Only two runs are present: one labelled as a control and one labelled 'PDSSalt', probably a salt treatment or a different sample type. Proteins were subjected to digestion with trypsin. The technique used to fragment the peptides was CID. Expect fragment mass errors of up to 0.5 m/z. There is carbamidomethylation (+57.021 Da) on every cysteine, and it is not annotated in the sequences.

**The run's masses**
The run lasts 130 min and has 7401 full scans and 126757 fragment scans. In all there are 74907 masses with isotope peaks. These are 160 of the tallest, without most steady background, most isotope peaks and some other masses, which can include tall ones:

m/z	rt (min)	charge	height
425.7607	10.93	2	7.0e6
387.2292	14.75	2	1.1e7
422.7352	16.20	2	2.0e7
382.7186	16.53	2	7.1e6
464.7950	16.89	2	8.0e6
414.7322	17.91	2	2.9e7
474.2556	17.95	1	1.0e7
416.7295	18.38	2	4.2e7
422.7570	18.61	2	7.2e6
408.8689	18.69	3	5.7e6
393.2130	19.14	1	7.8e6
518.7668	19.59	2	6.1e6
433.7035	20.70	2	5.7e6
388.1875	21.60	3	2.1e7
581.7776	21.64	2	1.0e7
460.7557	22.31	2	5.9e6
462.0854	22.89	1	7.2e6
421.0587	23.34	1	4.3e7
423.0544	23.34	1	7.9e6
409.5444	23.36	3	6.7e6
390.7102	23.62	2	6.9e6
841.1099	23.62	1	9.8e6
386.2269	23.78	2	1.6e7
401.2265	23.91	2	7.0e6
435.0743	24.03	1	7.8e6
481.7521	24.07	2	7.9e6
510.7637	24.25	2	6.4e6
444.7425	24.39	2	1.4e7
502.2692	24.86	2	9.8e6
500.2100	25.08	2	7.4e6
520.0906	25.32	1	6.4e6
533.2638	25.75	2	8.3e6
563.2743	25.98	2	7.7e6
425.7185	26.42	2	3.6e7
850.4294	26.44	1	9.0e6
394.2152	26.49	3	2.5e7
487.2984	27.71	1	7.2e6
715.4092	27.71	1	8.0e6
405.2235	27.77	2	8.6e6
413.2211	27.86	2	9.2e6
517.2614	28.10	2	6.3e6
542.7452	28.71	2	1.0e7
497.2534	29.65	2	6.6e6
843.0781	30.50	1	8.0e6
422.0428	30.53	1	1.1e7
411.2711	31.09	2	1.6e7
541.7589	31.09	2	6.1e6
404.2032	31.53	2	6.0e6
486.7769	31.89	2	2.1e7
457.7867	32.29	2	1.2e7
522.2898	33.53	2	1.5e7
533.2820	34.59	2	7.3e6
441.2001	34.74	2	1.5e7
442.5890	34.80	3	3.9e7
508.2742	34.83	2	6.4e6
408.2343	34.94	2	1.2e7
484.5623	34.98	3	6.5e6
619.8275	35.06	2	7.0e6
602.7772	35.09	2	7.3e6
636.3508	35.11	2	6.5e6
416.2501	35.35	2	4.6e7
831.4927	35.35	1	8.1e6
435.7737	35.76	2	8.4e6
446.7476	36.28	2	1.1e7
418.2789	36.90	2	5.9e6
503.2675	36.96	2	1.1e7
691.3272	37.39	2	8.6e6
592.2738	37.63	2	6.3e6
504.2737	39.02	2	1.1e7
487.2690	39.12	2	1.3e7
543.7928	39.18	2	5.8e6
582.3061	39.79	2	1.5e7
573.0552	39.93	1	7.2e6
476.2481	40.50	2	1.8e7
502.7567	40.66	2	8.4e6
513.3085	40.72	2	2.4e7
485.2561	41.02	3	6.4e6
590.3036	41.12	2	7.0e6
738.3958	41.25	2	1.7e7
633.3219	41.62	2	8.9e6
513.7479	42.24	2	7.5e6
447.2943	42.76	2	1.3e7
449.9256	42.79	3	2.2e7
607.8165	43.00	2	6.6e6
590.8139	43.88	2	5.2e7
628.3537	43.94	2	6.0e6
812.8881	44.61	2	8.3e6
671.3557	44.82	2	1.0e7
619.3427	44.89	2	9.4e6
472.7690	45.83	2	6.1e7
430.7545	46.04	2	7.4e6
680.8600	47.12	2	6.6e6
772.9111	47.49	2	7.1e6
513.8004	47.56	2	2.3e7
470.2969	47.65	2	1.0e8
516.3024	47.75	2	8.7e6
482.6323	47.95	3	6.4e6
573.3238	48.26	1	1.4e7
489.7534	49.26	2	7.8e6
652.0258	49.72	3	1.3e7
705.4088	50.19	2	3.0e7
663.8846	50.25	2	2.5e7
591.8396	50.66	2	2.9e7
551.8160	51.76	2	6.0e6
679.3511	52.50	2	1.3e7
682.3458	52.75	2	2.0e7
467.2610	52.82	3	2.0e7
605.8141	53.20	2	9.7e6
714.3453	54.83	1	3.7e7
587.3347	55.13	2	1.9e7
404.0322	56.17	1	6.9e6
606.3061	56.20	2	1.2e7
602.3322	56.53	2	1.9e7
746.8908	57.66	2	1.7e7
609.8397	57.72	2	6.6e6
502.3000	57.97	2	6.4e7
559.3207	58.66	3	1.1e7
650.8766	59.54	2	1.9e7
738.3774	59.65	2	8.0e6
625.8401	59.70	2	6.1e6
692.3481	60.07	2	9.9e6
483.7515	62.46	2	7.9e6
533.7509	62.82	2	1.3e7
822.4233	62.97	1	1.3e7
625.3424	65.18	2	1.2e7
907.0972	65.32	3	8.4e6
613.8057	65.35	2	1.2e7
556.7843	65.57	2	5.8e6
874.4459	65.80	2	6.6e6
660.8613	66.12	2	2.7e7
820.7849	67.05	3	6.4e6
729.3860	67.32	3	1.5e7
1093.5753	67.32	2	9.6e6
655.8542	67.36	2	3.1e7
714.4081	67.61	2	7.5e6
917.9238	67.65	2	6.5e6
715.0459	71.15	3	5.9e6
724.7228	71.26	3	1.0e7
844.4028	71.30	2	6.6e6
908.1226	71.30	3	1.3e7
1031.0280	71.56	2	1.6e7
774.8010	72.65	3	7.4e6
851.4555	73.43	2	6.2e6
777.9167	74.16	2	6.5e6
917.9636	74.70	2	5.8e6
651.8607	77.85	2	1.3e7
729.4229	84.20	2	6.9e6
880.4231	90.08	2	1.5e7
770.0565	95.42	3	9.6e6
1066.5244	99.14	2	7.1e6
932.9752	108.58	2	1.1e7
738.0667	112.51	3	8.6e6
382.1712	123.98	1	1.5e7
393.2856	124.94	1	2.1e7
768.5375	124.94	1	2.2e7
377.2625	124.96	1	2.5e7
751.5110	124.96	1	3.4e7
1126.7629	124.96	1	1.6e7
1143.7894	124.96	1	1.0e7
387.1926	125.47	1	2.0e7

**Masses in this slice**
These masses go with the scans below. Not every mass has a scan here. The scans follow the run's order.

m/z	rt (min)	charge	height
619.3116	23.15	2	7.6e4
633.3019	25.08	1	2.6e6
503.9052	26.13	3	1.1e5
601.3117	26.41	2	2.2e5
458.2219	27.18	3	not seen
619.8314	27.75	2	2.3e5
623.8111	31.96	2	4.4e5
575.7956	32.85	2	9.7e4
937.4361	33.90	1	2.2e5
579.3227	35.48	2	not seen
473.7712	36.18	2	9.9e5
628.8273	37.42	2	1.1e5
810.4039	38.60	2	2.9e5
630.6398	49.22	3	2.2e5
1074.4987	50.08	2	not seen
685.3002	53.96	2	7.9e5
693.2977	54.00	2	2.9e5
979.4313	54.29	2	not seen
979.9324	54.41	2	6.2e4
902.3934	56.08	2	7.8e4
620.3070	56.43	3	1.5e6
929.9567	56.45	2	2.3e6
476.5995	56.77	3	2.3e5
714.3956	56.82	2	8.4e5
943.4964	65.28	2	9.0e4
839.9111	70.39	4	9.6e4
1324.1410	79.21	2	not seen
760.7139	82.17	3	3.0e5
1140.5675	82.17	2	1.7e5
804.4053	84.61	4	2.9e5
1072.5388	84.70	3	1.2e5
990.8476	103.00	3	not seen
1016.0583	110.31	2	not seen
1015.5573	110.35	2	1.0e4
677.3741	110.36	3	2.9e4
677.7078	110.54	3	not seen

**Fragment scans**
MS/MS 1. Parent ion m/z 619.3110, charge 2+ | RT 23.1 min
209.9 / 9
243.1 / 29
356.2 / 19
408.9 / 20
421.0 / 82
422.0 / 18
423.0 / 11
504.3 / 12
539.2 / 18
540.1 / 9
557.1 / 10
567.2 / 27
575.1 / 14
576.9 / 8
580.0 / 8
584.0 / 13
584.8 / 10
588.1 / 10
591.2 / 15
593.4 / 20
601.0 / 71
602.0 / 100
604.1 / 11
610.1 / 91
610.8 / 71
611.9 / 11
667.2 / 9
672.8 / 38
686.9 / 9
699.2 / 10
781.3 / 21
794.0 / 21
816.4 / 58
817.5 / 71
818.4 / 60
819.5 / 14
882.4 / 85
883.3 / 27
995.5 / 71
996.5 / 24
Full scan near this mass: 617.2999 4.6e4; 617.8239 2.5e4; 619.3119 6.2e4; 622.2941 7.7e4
Best match: NQLTNQGTYAK 0.99
Assignments: 539.2 (y5), 667.2 (y6), 781.3 (y7), 882.4 (y8), 995.5 (y9), 243.1 (b2), 356.2 (b3), 610.1 (precursor-H2O^2+), 540.1 (y5 iso1), 883.3 (y8 iso1), 996.5 (y9 iso1)

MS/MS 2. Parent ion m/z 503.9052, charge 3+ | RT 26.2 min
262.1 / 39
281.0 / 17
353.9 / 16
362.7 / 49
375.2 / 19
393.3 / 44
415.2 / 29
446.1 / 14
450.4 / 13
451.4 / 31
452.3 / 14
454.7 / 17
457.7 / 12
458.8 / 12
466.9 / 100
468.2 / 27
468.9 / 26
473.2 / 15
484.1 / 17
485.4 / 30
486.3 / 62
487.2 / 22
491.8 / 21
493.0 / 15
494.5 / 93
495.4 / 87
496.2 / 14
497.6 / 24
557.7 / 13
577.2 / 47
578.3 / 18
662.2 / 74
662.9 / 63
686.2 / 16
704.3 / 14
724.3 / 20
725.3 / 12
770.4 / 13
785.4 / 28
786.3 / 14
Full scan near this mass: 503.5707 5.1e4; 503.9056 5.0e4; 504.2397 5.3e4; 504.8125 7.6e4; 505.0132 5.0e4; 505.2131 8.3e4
Best match: EREEAAVFGSDNGK via the M+1 peak 0.60
Assignments: 577.2 (y6), 724.3 (y7), 362.7 (y7^2+), 415.2 (b3), 686.2 (b6), 785.4 (b7), 393.3 (b7^2+), 466.9 (b8^2+), 486.3 (b9-H2O^2+), 497.6 (precursor-H2O^3+), 578.3 (y6 iso1), 725.3 (y7 iso1), 786.3 (b7 iso1)

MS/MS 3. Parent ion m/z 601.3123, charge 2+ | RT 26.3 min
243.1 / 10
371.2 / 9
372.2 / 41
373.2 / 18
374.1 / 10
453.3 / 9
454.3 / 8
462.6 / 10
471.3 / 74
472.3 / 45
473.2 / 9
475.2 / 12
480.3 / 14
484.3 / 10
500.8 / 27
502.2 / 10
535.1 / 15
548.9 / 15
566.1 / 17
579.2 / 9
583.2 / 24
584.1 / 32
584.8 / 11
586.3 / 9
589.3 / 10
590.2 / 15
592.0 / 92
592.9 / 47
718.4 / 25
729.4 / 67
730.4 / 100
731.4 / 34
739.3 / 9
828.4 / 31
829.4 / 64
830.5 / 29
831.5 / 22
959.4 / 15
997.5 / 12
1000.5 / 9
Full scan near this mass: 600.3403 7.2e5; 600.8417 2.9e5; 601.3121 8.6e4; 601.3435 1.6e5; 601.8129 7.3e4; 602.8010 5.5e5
Best match: IEQLQDTAQR 0.99
Assignments: 475.2 (y4), 590.2 (y5), 718.4 (y6), 831.5 (y7), 959.4 (y8), 480.3 (y8^2+), 243.1 (b2), 371.2 (b3), 484.3 (b4), 828.4 (b7), 592.0 (precursor-H2O^2+)

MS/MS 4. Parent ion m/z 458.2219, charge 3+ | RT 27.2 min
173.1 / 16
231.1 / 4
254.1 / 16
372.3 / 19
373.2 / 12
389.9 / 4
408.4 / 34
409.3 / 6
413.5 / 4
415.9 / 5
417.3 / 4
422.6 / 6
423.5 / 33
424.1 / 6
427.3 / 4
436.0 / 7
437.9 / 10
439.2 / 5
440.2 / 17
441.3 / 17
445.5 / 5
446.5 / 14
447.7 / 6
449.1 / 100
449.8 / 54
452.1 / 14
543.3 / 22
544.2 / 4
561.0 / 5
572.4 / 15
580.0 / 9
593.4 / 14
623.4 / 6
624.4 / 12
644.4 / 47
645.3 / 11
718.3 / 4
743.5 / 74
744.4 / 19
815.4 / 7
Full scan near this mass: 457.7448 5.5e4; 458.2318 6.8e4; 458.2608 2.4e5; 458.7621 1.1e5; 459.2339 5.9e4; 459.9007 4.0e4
Best match: no confident match

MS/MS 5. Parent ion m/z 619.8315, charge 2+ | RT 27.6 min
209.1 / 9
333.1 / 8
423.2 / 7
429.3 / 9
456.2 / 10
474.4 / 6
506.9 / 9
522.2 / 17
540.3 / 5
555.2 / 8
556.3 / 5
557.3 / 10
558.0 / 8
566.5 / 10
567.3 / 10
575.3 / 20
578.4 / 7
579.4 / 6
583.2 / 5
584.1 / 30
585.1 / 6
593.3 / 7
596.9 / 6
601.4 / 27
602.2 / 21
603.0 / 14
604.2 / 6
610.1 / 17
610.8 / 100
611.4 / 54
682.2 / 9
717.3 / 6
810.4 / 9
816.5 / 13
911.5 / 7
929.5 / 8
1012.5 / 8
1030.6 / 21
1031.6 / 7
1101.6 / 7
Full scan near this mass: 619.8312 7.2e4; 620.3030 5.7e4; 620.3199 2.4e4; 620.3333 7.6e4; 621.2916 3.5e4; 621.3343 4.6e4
Best match: HATIVCKPLEA 0.99
Assignments: 429.3 (y4), 557.3 (y5), 717.3 (y6), 816.5 (y7), 929.5 (y8), 1030.6 (y9), 1101.6 (y10), 209.1 (b2), 423.2 (b4), 522.2 (b5), 682.2 (b6), 810.4 (b7), 575.3 (b10^2+), 540.3 (y5-NH3), 911.5 (y8-H2O), 456.2 (y8-H2O^2+), 1012.5 (y9-H2O), 506.9 (y9-H2O^2+), 610.8 (precursor-H2O^2+), 1031.6 (y9 iso1)

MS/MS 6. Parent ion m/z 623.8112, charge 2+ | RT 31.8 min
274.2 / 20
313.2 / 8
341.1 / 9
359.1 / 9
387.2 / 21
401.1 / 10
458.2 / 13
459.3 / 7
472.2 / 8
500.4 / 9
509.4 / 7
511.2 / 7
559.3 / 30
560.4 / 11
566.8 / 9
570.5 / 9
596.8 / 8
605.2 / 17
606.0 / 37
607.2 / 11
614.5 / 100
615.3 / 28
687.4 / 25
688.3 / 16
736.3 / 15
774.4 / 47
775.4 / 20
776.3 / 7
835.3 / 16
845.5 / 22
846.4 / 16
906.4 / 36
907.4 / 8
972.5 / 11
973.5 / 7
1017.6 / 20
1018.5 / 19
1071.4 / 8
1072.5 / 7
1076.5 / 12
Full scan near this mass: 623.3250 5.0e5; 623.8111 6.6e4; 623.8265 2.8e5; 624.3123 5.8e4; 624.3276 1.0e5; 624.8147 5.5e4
Best match: AVGIAVESDEEK 0.90
Assignments: 736.3 (y6), 835.3 (y7), 906.4 (y8), 1076.5 (y10), 341.1 (b4), 511.2 (b6), 387.2 (y3-H2O), 313.2 (a4), 614.5 (precursor-H2O^2+), 907.4 (y8 iso1)

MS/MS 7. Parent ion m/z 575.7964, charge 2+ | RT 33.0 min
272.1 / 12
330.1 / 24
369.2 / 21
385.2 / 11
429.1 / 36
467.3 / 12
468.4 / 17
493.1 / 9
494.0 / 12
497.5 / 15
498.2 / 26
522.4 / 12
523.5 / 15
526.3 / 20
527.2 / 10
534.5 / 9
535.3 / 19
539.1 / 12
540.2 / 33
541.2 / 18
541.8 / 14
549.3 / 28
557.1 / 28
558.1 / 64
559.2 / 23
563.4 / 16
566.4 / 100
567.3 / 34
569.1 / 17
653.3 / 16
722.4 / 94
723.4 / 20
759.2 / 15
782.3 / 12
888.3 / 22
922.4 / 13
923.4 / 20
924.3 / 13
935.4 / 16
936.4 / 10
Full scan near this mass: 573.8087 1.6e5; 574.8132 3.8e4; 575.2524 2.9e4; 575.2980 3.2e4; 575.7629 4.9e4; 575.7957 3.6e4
Best match: DVDVPQQPPR 0.99
Assignments: 272.1 (y2), 369.2 (y3), 722.4 (y6), 330.1 (b3), 429.1 (b4), 526.3 (b5), 782.3 (b7), 498.2 (a5), 566.4 (precursor-H2O^2+), 527.2 (b5 iso1), 723.4 (y6 iso1)

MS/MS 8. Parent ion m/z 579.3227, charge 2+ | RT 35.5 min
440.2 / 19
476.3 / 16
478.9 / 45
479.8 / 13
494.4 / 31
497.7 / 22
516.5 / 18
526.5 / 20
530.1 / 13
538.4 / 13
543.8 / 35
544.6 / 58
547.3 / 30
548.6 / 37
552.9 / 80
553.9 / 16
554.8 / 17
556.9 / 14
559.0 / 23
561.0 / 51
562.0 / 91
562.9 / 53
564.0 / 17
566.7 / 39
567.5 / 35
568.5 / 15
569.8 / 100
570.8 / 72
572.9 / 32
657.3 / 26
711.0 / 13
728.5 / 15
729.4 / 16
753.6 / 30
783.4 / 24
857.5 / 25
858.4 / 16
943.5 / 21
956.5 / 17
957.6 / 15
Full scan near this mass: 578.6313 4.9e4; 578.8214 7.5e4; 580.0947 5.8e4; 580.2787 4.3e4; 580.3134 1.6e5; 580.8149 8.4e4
Best match: SIVEAYPHIK via the M+1 peak 0.99
Assignments: 494.4 (y4), 657.3 (y5), 728.5 (y6), 857.5 (y7), 956.5 (y8), 478.9 (y8^2+), 476.3 (y4-H2O), 569.8 (precursor-H2O^2+), 858.4 (y7 iso1)

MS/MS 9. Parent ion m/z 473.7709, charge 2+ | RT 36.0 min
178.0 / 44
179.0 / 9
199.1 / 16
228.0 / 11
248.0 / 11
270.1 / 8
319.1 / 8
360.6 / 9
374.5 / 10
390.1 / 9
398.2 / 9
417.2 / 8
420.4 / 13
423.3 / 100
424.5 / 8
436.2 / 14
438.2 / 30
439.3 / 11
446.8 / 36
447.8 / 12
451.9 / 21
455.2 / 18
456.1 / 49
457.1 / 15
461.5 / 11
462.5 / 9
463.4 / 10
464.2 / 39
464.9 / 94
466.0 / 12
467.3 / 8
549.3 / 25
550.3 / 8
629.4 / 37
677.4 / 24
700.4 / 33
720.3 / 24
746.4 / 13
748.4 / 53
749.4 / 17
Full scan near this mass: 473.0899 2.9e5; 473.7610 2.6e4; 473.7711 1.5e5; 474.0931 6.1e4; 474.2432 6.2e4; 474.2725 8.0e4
Best match: TPAQLFAAK 0.99
Assignments: 436.2 (y4), 549.3 (y5), 677.4 (y6), 748.4 (y7), 423.3 (y8^2+), 199.1 (b2), 270.1 (b3), 398.2 (b4), 464.9 (precursor-H2O^2+), 550.3 (y5 iso1), 749.4 (y7 iso1)

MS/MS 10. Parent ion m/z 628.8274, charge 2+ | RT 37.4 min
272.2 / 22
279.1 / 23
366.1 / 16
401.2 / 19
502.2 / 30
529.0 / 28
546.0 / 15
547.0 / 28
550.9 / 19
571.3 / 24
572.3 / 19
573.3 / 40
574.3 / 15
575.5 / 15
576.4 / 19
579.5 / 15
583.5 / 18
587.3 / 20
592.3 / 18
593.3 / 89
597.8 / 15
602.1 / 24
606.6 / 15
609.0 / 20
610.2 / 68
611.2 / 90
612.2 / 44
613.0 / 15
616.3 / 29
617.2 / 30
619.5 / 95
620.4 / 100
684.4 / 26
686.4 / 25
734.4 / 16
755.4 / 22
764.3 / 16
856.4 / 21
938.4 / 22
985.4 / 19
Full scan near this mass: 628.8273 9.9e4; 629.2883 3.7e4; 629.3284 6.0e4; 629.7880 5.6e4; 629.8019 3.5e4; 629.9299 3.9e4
Best match: AEEQLLATEPR 0.99
Assignments: 272.2 (y2), 401.2 (y3), 502.2 (y4), 573.3 (y5), 686.4 (y6), 529.0 (y9^2+), 593.3 (y10^2+), 571.3 (b5), 684.4 (b6), 755.4 (b7), 856.4 (b8), 985.4 (b9), 619.5 (precursor-H2O^2+), 574.3 (y5 iso1)

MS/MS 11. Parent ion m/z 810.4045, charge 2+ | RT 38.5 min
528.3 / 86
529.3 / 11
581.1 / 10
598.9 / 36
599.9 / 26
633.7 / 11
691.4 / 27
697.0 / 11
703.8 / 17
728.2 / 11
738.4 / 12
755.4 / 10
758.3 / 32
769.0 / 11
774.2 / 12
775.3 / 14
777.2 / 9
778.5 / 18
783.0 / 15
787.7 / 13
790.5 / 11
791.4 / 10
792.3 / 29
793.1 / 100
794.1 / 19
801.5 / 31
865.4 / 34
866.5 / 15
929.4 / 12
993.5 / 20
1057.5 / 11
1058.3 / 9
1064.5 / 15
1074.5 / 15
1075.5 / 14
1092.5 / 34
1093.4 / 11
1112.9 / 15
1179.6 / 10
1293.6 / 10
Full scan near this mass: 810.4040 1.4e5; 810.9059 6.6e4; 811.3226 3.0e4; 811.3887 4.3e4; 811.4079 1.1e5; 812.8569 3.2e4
Best match: LNVNDAQSSYPGVQK 0.99
Assignments: 528.3 (y5), 691.4 (y6), 778.5 (y7), 865.4 (y8), 993.5 (y9), 1064.5 (y10), 1179.6 (y11), 1293.6 (y12), 697.0 (y13^2+), 755.4 (b7), 929.4 (b9), 1092.5 (b10), 738.4 (b7-NH3), 1074.5 (b10-H2O), 801.5 (precursor-H2O^2+), 529.3 (y5 iso1), 866.5 (y8 iso1), 1093.4 (b10 iso1)

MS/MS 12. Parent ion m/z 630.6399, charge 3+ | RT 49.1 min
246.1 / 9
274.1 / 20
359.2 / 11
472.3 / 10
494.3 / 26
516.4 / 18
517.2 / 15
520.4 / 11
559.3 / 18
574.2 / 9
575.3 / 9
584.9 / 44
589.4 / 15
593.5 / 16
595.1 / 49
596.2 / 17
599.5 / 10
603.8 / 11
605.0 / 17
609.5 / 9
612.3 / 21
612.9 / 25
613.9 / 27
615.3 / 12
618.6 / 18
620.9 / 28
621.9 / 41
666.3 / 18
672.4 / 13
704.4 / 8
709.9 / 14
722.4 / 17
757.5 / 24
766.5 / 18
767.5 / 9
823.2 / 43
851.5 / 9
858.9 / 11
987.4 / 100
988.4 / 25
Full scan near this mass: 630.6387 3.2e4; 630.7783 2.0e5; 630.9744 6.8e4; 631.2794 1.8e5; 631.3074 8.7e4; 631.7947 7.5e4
Best match: RPMPEPDSEEYSLLAR 0.99
Assignments: 246.1 (y2), 359.2 (y3), 472.3 (y4), 559.3 (y5), 722.4 (y6), 851.5 (y7), 520.4 (b9^2+), 584.9 (b10^2+), 666.3 (b11^2+), 709.9 (b12^2+), 766.5 (b13^2+), 704.4 (y6-H2O), 757.5 (b13-H2O^2+), 823.2 (b14^2+ or b7)

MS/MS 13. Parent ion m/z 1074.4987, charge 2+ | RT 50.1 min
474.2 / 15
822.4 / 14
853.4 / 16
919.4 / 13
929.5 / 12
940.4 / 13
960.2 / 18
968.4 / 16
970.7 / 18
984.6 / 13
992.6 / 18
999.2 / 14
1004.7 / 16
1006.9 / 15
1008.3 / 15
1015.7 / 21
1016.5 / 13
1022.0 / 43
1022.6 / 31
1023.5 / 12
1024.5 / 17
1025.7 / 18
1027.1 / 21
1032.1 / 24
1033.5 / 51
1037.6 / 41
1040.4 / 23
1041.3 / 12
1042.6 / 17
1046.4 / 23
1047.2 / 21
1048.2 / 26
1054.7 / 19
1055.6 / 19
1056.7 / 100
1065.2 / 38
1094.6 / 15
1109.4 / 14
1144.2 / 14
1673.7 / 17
Best match: HNTEIEESLTEYQVPSDR via the M+1 peak 0.65
Assignments: 474.2 (y4), 1094.6 (y9), 853.4 (b7), 940.4 (b8), 1673.7 (b14), 929.5 (b16^2+), 1065.2 (precursor-H2O^2+)

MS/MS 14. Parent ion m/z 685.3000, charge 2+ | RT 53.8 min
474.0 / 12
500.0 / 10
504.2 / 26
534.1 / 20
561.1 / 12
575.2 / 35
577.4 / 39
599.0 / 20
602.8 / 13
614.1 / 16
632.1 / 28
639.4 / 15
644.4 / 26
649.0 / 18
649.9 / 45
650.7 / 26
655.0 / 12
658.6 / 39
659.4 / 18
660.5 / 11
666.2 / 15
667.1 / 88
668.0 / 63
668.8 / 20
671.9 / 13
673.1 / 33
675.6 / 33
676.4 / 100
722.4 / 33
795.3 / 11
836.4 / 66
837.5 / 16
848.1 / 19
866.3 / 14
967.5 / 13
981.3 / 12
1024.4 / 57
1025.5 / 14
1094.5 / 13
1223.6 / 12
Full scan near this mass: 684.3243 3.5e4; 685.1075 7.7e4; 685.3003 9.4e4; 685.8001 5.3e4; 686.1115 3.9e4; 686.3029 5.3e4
Best match: DTEGMNFADIEK 0.98
Assignments: 504.2 (y4), 575.2 (y5), 722.4 (y6), 836.4 (y7), 967.5 (y8), 1024.4 (y9), 577.4 (y10^2+), 534.1 (b5), 795.3 (b7), 866.3 (b8), 981.3 (b9), 1094.5 (b10), 1223.6 (b11), 676.4 (precursor-H2O^2+), 837.5 (y7 iso1), 1025.5 (y9 iso1)

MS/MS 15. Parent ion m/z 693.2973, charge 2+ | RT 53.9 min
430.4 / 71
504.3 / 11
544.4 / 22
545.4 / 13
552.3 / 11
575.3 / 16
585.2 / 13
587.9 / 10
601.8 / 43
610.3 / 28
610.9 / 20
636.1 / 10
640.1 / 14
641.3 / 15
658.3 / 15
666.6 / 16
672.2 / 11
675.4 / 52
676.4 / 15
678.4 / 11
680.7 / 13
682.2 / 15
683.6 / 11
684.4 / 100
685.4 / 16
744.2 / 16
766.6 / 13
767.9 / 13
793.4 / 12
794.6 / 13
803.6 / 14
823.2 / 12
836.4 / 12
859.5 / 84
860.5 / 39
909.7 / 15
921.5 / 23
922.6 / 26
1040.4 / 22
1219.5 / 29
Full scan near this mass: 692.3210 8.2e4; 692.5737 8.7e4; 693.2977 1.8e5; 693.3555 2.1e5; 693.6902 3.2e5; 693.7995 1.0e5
Compared with scan 14, this peptide measures about 15.99 Da heavier. Shared peaks include scan 14's y4, y5 and y7. Moved by the same mass, divided by the ion's charge: scan 14's y9 to 1040.4, y10^2+ to 585.2.
Best match: DTEGM(ox)NFADIEK 0.98
Assignments: 504.3 (y4), 575.3 (y5), 836.4 (y7), 1040.4 (y9), 585.2 (y10^2+), 793.4 (b7-H2O), 684.4 (precursor-H2O^2+)

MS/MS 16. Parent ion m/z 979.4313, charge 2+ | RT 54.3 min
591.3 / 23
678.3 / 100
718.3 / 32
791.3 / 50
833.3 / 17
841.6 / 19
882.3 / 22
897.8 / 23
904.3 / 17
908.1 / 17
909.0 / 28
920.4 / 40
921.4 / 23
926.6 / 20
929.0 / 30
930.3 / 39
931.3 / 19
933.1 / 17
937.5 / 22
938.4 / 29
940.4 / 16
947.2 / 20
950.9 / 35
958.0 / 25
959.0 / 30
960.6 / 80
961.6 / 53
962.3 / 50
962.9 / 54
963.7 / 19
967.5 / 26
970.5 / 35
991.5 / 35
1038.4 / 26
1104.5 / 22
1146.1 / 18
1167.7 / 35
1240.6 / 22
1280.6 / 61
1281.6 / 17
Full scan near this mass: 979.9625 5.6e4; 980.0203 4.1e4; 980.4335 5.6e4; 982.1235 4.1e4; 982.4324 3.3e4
Best match: LYCCQELAEISQQCR 0.99
Assignments: 591.3 (y4), 678.3 (y5), 791.3 (y6), 920.4 (y7), 991.5 (y8), 1104.5 (y9), 841.6 (y13^2+), 967.5 (b7), 1038.4 (b8), 1280.6 (b10), 970.5 (precursor-H2O^2+), 921.4 (y7 iso1), 1281.6 (b10 iso1)

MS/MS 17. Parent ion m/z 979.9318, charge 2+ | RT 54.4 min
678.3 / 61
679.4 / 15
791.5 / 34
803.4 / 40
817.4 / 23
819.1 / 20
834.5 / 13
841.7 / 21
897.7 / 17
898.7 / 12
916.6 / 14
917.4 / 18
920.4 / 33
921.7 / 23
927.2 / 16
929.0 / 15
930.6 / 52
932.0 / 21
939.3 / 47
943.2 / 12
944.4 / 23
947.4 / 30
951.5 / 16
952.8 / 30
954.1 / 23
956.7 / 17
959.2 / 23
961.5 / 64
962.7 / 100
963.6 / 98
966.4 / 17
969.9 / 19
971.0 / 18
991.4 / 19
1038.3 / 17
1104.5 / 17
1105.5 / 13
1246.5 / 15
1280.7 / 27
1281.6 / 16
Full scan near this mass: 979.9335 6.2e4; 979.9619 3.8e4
Best match: LYCCQELAEISQQCR via the M+1 peak 0.85
Assignments: 678.3 (y5), 791.5 (y6), 920.4 (y7), 991.4 (y8), 1104.5 (y9), 1038.3 (b8), 1280.7 (b10), 679.4 (y5 iso1), 1105.5 (y9 iso1), 1281.6 (b10 iso1)

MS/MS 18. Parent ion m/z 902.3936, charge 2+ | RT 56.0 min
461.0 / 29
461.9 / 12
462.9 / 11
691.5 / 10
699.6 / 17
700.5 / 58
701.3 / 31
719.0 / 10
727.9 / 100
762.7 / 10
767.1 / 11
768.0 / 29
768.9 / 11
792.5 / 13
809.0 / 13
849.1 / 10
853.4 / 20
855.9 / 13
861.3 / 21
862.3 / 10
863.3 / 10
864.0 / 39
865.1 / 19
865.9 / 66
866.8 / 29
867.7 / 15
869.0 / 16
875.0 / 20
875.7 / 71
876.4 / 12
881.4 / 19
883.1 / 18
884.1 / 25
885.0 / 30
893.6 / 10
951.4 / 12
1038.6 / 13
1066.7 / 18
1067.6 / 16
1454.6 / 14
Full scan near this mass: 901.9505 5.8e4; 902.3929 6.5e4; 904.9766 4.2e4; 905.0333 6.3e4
Best match: GYEPYQDSFLDDQAR 0.70
Assignments: 864.0 (y7), 951.4 (y8), 1066.7 (y9), 1454.6 (y12), 727.9 (y12^2+), 792.5 (y13^2+), 853.4 (b7), 893.6 (precursor-H2O^2+), 865.1 (y7 iso1)

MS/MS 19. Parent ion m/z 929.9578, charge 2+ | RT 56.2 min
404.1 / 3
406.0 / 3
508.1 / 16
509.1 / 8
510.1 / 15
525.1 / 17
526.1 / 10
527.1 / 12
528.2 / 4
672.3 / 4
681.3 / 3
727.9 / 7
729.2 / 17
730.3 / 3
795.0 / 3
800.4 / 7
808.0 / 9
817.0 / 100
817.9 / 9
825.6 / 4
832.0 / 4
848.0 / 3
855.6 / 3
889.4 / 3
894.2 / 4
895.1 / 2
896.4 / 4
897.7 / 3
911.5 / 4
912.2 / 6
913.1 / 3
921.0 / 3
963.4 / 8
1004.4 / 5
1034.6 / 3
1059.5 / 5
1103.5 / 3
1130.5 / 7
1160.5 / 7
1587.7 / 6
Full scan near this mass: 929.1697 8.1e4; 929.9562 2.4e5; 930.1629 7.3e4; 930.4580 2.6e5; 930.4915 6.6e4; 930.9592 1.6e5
Best match: ILPWGEEAYAGGSANAPR 0.99
Assignments: 672.3 (y7), 729.2 (y8), 800.4 (y9), 963.4 (y10), 1034.6 (y11), 817.0 (y16^2+), 825.6 (b7), 896.4 (b8), 1059.5 (b9), 1130.5 (b10), 1587.7 (b16), 808.0 (y16-H2O^2+), 921.0 (precursor-H2O^2+), 730.3 (y8 iso1)

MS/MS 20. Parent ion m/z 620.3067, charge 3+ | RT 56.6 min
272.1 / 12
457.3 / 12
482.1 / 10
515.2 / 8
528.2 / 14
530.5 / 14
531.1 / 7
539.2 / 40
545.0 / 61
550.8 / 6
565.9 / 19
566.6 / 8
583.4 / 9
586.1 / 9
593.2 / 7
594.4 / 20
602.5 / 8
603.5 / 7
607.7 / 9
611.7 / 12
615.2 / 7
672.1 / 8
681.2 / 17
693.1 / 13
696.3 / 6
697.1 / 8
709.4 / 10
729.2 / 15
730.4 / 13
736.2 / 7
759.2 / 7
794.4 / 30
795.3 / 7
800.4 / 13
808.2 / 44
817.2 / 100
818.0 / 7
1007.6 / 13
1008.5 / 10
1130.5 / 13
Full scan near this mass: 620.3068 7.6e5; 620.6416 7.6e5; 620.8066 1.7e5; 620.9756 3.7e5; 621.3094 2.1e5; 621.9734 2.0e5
The same neutral mass as scan 19, in a different charge state and at about the same time. The peaks in common include that scan's b10, y8, y9 and y16^2+.
Best match: ILPWGEEAYAGGSANAPR 0.99
Assignments: 272.1 (y2), 457.3 (y4), 528.2 (y5), 615.2 (y6), 729.2 (y8), 800.4 (y9), 482.1 (y10^2+), 817.2 (y16^2+), 696.3 (b6), 530.5 (b9^2+), 1130.5 (b10), 565.9 (b10^2+), 594.4 (b11^2+), 794.4 (b16^2+), 693.1 (b14-H2O^2+)

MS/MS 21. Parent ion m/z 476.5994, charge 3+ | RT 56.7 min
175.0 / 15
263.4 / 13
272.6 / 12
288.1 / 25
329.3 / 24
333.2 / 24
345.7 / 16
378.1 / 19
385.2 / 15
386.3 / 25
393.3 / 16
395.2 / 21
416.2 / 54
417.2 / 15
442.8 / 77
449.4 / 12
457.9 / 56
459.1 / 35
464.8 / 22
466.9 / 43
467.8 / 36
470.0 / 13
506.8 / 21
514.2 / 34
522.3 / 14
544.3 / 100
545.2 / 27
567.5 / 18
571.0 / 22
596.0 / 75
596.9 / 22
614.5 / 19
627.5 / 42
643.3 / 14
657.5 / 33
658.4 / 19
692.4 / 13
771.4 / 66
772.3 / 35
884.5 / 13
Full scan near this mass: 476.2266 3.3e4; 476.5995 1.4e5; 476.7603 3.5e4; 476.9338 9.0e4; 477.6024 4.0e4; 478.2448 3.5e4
Best match: IEVADENIKQLR 0.99
Assignments: 175.0 (y1), 288.1 (y2), 416.2 (y3), 544.3 (y4), 272.6 (y4^2+), 657.5 (y5), 884.5 (b8), 442.8 (b8^2+), 506.8 (b9^2+), 571.0 (b10^2+), 627.5 (b11^2+), 395.2 (b4-H2O), 385.2 (a4), 329.3 (b6^2+ or y5^2+), 386.3 (y6^2+ or b7^2+), 771.4 (y6 or b7), 417.2 (y3 iso1), 545.2 (y4 iso1), 658.4 (y5 iso1)

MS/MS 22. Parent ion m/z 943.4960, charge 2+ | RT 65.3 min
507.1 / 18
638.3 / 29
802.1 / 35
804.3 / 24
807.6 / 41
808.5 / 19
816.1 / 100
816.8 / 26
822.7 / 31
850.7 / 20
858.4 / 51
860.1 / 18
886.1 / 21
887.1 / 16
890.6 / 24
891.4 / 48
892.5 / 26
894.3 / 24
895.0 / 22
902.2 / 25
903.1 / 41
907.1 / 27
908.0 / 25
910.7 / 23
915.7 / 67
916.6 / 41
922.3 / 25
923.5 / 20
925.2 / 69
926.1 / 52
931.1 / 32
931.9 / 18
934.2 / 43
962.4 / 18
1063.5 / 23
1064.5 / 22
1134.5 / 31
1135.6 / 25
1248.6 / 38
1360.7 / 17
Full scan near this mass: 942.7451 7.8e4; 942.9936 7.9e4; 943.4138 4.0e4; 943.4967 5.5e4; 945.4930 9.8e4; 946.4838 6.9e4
Best match: FIKHLQVVVADEMDNK 0.50; alternatively HDLTLGNGTLFGLRSER 0.20
More than one sequence is compatible with the scan.
Assignments, assuming the first: 507.1 (y4), 1360.7 (y12), 934.2 (precursor-H2O^2+)

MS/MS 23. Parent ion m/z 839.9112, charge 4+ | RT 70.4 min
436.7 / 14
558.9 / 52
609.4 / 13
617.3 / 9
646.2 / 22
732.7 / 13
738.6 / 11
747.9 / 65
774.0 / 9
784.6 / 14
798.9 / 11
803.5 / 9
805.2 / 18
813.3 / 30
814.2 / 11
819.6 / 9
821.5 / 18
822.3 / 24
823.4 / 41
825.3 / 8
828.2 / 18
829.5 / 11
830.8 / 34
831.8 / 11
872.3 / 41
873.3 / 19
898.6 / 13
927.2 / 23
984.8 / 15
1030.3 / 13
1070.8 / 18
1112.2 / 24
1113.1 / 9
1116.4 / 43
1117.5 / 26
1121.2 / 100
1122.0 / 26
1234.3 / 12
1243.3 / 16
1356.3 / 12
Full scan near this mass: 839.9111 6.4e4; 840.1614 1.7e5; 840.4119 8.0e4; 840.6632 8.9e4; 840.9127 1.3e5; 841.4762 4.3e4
Best match: HIVPDKPLPVNDELVWDN(deam)GTPFPEPCVDR 0.65; alternatively HIVPDKPLPVN(deam)DELVWDNGTPFPEPCVDR 0.10
Too few site-determining ions to place the modification firmly.
Assignments, assuming the first: 646.2 (y5), 872.3 (y7), 436.7 (y7^2+), 1116.4 (y9), 558.9 (y9^2+), 609.4 (y10^2+), 784.6 (b14^2+), 927.2 (b16^2+), 984.8 (b17^2+), 1070.8 (b19^2+), 1121.2 (b20^2+), 747.9 (b20^3+), 1243.3 (b22^2+), 1356.3 (b24^2+), 1112.2 (b20-H2O^2+), 1234.3 (b22-H2O^2+), 873.3 (y7 iso1), 1117.5 (y9 iso1)

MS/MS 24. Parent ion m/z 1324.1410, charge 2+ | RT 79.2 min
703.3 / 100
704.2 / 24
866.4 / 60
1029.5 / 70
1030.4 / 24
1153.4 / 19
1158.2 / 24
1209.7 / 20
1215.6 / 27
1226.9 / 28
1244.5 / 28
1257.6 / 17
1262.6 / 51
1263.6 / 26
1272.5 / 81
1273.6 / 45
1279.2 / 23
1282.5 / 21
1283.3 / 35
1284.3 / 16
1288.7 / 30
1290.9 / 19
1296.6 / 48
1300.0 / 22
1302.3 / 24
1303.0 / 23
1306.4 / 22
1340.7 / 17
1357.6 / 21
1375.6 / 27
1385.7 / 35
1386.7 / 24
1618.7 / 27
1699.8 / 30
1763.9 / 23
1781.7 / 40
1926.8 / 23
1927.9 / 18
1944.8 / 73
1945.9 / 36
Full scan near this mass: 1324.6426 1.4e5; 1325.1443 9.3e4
Best match: IVVEGTDSFSNIIGSVYYPDGDTAK 0.90
Assignments: 703.3 (y7), 866.4 (y8), 1029.5 (y9), 1215.6 (y11), 1272.5 (y12), 1385.7 (y13), 1699.8 (y16), 1262.6 (b12), 1375.6 (b13), 1618.7 (b16), 1781.7 (b17), 1944.8 (b18), 1244.5 (b12-H2O), 1357.6 (b13-H2O), 1763.9 (b17-H2O), 1926.8 (b18-H2O), 704.2 (y7 iso1), 1030.4 (y9 iso1), 1263.6 (b12 iso1), 1273.6 (y12 iso1), 1386.7 (y13 iso1), 1945.9 (b18 iso1)

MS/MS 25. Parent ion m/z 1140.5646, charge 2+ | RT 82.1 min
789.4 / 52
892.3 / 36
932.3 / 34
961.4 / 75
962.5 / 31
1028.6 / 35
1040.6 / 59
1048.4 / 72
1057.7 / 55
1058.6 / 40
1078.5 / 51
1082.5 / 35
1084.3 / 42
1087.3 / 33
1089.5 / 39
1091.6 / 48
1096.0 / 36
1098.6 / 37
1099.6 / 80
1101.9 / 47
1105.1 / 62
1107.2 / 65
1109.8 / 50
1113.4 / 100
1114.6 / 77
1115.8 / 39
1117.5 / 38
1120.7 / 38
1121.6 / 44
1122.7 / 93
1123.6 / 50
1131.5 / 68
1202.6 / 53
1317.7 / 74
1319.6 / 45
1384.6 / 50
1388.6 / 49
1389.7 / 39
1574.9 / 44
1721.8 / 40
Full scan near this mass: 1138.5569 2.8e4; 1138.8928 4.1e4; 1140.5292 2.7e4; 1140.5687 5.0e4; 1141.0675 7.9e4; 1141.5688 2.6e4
Best match: IAFGAVFDAADAGLGDGPVQFNK 0.90
Assignments: 789.4 (y7), 961.4 (y9), 1202.6 (y12), 1317.7 (y13), 1388.6 (y14), 1574.9 (y16), 1721.8 (y17), 1048.4 (y21^2+), 892.3 (b9), 1078.5 (b11), 1319.6 (b14), 962.5 (y9 iso1), 1389.7 (y14 iso1)

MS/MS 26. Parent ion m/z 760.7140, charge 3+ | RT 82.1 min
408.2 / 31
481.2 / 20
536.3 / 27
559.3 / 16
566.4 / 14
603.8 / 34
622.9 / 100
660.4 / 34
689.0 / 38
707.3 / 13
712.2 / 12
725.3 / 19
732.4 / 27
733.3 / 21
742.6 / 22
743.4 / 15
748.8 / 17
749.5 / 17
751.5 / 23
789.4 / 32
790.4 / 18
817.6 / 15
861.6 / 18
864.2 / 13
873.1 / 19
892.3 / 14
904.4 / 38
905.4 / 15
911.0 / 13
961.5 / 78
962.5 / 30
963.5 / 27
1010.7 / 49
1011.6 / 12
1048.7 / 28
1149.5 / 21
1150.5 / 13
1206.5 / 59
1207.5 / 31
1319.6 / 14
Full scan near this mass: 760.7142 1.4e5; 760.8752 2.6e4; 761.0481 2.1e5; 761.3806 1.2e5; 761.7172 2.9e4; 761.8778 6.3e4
The same neutral mass as scan 25, in a different charge state and at about the same time. The peaks in common include scan 25's b14, y7, y9 and y21^2+.
Best match: IAFGAVFDAADAGLGDGPVQFNK 0.99
Assignments: 408.2 (y3), 536.3 (y4), 732.4 (y6), 789.4 (y7), 904.4 (y8), 961.5 (y9), 481.2 (y9^2+), 861.6 (y17^2+), 911.0 (y18^2+), 1048.7 (y21^2+), 559.3 (b6), 1149.5 (b12), 1206.5 (b13), 603.8 (b13^2+), 1319.6 (b14), 660.4 (b14^2+), 689.0 (b15^2+), 873.1 (b19^2+), 1010.7 (b21^2+), 864.2 (b19-H2O^2+), 566.4 (y11^2+ or b12-H2O^2+), 790.4 (y7 iso1), 905.4 (y8 iso1), 962.5 (y9 iso1), 1150.5 (b12 iso1), 1207.5 (b13 iso1)

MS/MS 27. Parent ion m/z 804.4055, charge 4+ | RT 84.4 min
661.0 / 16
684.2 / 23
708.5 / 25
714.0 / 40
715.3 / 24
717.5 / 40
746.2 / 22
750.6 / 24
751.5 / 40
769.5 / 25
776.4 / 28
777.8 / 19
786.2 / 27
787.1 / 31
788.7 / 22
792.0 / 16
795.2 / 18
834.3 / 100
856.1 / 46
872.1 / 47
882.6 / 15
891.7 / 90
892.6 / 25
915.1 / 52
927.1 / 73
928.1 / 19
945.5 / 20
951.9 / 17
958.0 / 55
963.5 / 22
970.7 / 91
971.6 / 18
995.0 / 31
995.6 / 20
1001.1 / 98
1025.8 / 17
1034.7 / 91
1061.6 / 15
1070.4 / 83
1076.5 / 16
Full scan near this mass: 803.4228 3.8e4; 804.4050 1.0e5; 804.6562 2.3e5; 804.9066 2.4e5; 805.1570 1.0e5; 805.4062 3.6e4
Best match: LTEEEITFIAQSAANYINLAHVHATENSK 0.99
Assignments: 786.2 (y7), 661.0 (y12^2+), 856.1 (y15^2+), 927.1 (y17^2+), 970.7 (y18^2+), 1070.4 (y20^2+), 714.0 (y20^3+), 751.5 (y21^3+), 834.3 (y23^3+), 872.1 (y24^3+), 915.1 (y25^3+), 958.0 (y26^3+), 1001.1 (y27^3+), 715.3 (b6), 963.5 (b8), 1076.5 (b9), 945.5 (b8-H2O), 882.6 (b16-H2O^2+ or y16-H2O^2+), 891.7 (y16^2+ or b16^2+), 1034.7 (y19^2+ or y28^3+)

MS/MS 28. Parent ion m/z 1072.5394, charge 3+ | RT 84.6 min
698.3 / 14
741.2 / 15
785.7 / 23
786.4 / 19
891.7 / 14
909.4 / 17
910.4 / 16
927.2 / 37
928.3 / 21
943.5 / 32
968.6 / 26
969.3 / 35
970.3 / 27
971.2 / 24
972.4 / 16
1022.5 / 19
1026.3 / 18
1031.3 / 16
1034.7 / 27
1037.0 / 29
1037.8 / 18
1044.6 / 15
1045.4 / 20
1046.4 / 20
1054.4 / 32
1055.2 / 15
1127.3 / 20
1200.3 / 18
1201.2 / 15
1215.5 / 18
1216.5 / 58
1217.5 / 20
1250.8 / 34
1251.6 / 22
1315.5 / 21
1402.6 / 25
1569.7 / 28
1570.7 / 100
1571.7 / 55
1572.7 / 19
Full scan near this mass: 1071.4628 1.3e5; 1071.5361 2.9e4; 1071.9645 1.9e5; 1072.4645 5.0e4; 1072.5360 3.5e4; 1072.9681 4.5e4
Best match: LTEEEITFIAQSAANYINLAHVHATENSK via the M+1 peak 0.90
Assignments: 786.4 (y7), 1022.5 (y9), 927.2 (y17^2+), 1200.3 (y22^2+), 1250.8 (y23^2+), 1215.5 (b22^2+), 891.7 (y16^2+ or b16^2+), 1034.7 (y19^2+ or y28^3+)

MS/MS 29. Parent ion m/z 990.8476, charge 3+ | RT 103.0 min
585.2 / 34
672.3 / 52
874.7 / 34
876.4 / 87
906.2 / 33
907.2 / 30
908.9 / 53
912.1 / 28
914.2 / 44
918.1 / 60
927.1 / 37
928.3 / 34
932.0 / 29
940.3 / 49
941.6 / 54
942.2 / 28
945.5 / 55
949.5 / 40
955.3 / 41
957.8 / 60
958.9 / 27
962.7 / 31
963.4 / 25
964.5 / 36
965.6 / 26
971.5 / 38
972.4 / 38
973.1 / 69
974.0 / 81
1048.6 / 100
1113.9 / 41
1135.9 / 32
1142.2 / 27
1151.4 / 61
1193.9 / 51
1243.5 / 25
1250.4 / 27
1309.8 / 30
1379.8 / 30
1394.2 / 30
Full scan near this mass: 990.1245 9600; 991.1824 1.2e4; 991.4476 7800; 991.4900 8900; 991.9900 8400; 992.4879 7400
Best match: VSEVAALFGADPAALLAANALDFASPGAANR 0.60
Assignments: 585.2 (y6), 672.3 (y7), 1151.4 (y24^2+), 1243.5 (y26^2+), 945.5 (b10), 927.1 (b20^2+), 1193.9 (b25^2+), 1142.2 (y24-H2O^2+), 918.1 (b20-H2O^2+)

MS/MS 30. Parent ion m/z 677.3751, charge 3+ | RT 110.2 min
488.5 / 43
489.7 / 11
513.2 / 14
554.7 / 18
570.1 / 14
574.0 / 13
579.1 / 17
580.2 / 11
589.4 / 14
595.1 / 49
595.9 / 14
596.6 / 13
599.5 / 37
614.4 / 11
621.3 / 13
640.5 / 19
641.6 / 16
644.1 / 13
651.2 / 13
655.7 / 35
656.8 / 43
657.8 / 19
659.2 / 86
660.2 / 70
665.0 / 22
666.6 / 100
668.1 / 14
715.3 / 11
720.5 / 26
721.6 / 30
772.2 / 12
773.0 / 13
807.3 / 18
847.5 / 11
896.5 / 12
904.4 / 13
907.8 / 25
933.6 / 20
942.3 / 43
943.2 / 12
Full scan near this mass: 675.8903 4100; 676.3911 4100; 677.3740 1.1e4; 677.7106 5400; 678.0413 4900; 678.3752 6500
Best match: VVEADVVALTEALMTELVK 0.90
Assignments: 488.5 (y4), 589.4 (y5), 720.5 (y6), 904.4 (y8), 896.5 (b9), 599.5 (b12^2+), 655.7 (b13^2+), 721.6 (b14^2+), 772.2 (b15^2+)

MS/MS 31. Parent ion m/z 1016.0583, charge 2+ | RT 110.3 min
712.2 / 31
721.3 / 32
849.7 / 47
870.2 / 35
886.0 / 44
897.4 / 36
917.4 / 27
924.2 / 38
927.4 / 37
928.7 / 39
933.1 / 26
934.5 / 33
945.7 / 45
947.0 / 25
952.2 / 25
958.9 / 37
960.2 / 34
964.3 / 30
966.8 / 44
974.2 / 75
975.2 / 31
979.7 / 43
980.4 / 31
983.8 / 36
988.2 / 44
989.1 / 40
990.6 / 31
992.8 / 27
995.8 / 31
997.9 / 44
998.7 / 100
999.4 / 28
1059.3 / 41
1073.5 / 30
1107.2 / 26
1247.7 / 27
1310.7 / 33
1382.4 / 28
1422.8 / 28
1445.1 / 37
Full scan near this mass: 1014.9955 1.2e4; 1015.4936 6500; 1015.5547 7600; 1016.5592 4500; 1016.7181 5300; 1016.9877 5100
Best match: VVEADVVALTEALMTELVK via the M+1 peak 0.30
Assignments: 1247.7 (y11), 1310.7 (b13)

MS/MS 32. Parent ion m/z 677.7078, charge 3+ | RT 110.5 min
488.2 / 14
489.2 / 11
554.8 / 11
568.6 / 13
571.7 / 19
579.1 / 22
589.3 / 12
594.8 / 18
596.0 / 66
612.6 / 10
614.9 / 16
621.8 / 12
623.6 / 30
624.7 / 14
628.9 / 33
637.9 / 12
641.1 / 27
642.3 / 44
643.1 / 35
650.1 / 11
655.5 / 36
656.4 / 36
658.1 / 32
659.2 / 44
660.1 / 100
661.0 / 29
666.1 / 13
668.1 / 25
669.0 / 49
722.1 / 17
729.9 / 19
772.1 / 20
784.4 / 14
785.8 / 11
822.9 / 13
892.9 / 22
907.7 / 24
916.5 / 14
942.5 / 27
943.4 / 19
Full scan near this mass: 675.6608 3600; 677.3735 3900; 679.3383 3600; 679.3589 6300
Best match: VVEADVVALTEALMTELVK via the M+1 peak 0.55
Assignments: 488.2 (y4), 589.3 (y5), 660.1 (y12^2+), 916.5 (y17^2+), 772.1 (b15^2+), 892.9 (b17^2+), 942.5 (b18^2+)

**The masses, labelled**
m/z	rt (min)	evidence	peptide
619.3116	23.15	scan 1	NQLTNQGTYAK
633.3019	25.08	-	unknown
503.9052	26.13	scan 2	EREEAAVFGSDNGK via the M+1 peak (uncertain)
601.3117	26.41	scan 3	IEQLQDTAQR
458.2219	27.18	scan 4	unknown
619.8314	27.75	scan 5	HATIVCKPLEA
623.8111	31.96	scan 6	AVGIAVESDEEK
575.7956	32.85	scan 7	DVDVPQQPPR
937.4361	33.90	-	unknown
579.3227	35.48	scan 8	SIVEAYPHIK via the M+1 peak
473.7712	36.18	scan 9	TPAQLFAAK
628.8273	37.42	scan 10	AEEQLLATEPR
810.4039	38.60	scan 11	LNVNDAQSSYPGVQK
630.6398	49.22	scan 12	RPMPEPDSEEYSLLAR
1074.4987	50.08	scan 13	HNTEIEESLTEYQVPSDR via the M+1 peak (uncertain)
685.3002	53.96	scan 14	DTEGMNFADIEK
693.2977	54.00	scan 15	DTEGM(ox)NFADIEK
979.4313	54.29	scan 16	LYCCQELAEISQQCR
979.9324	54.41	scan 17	LYCCQELAEISQQCR via the M+1 peak
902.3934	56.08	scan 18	GYEPYQDSFLDDQAR (uncertain)
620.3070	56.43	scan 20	ILPWGEEAYAGGSANAPR
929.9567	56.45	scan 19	ILPWGEEAYAGGSANAPR
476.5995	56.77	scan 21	IEVADENIKQLR
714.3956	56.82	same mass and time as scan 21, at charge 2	IEVADENIKQLR
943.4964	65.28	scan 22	FIKHLQVVVADEMDNK (only a guess)
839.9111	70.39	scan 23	HIVPDKPLPVNDELVWDN(deam)GTPFPEPCVDR (uncertain)
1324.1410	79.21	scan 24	IVVEGTDSFSNIIGSVYYPDGDTAK
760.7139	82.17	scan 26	IAFGAVFDAADAGLGDGPVQFNK
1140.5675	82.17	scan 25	IAFGAVFDAADAGLGDGPVQFNK
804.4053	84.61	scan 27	LTEEEITFIAQSAANYINLAHVHATENSK
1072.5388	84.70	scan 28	LTEEEITFIAQSAANYINLAHVHATENSK via the M+1 peak
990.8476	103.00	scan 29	VSEVAALFGADPAALLAANALDFASPGAANR (uncertain)
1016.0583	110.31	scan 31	VVEADVVALTEALMTELVK via the M+1 peak (only a guess)
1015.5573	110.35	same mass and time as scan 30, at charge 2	VVEADVVALTEALMTELVK
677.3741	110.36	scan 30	VVEADVVALTEALMTELVK
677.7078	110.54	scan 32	VVEADVVALTEALMTELVK via the M+1 peak (uncertain)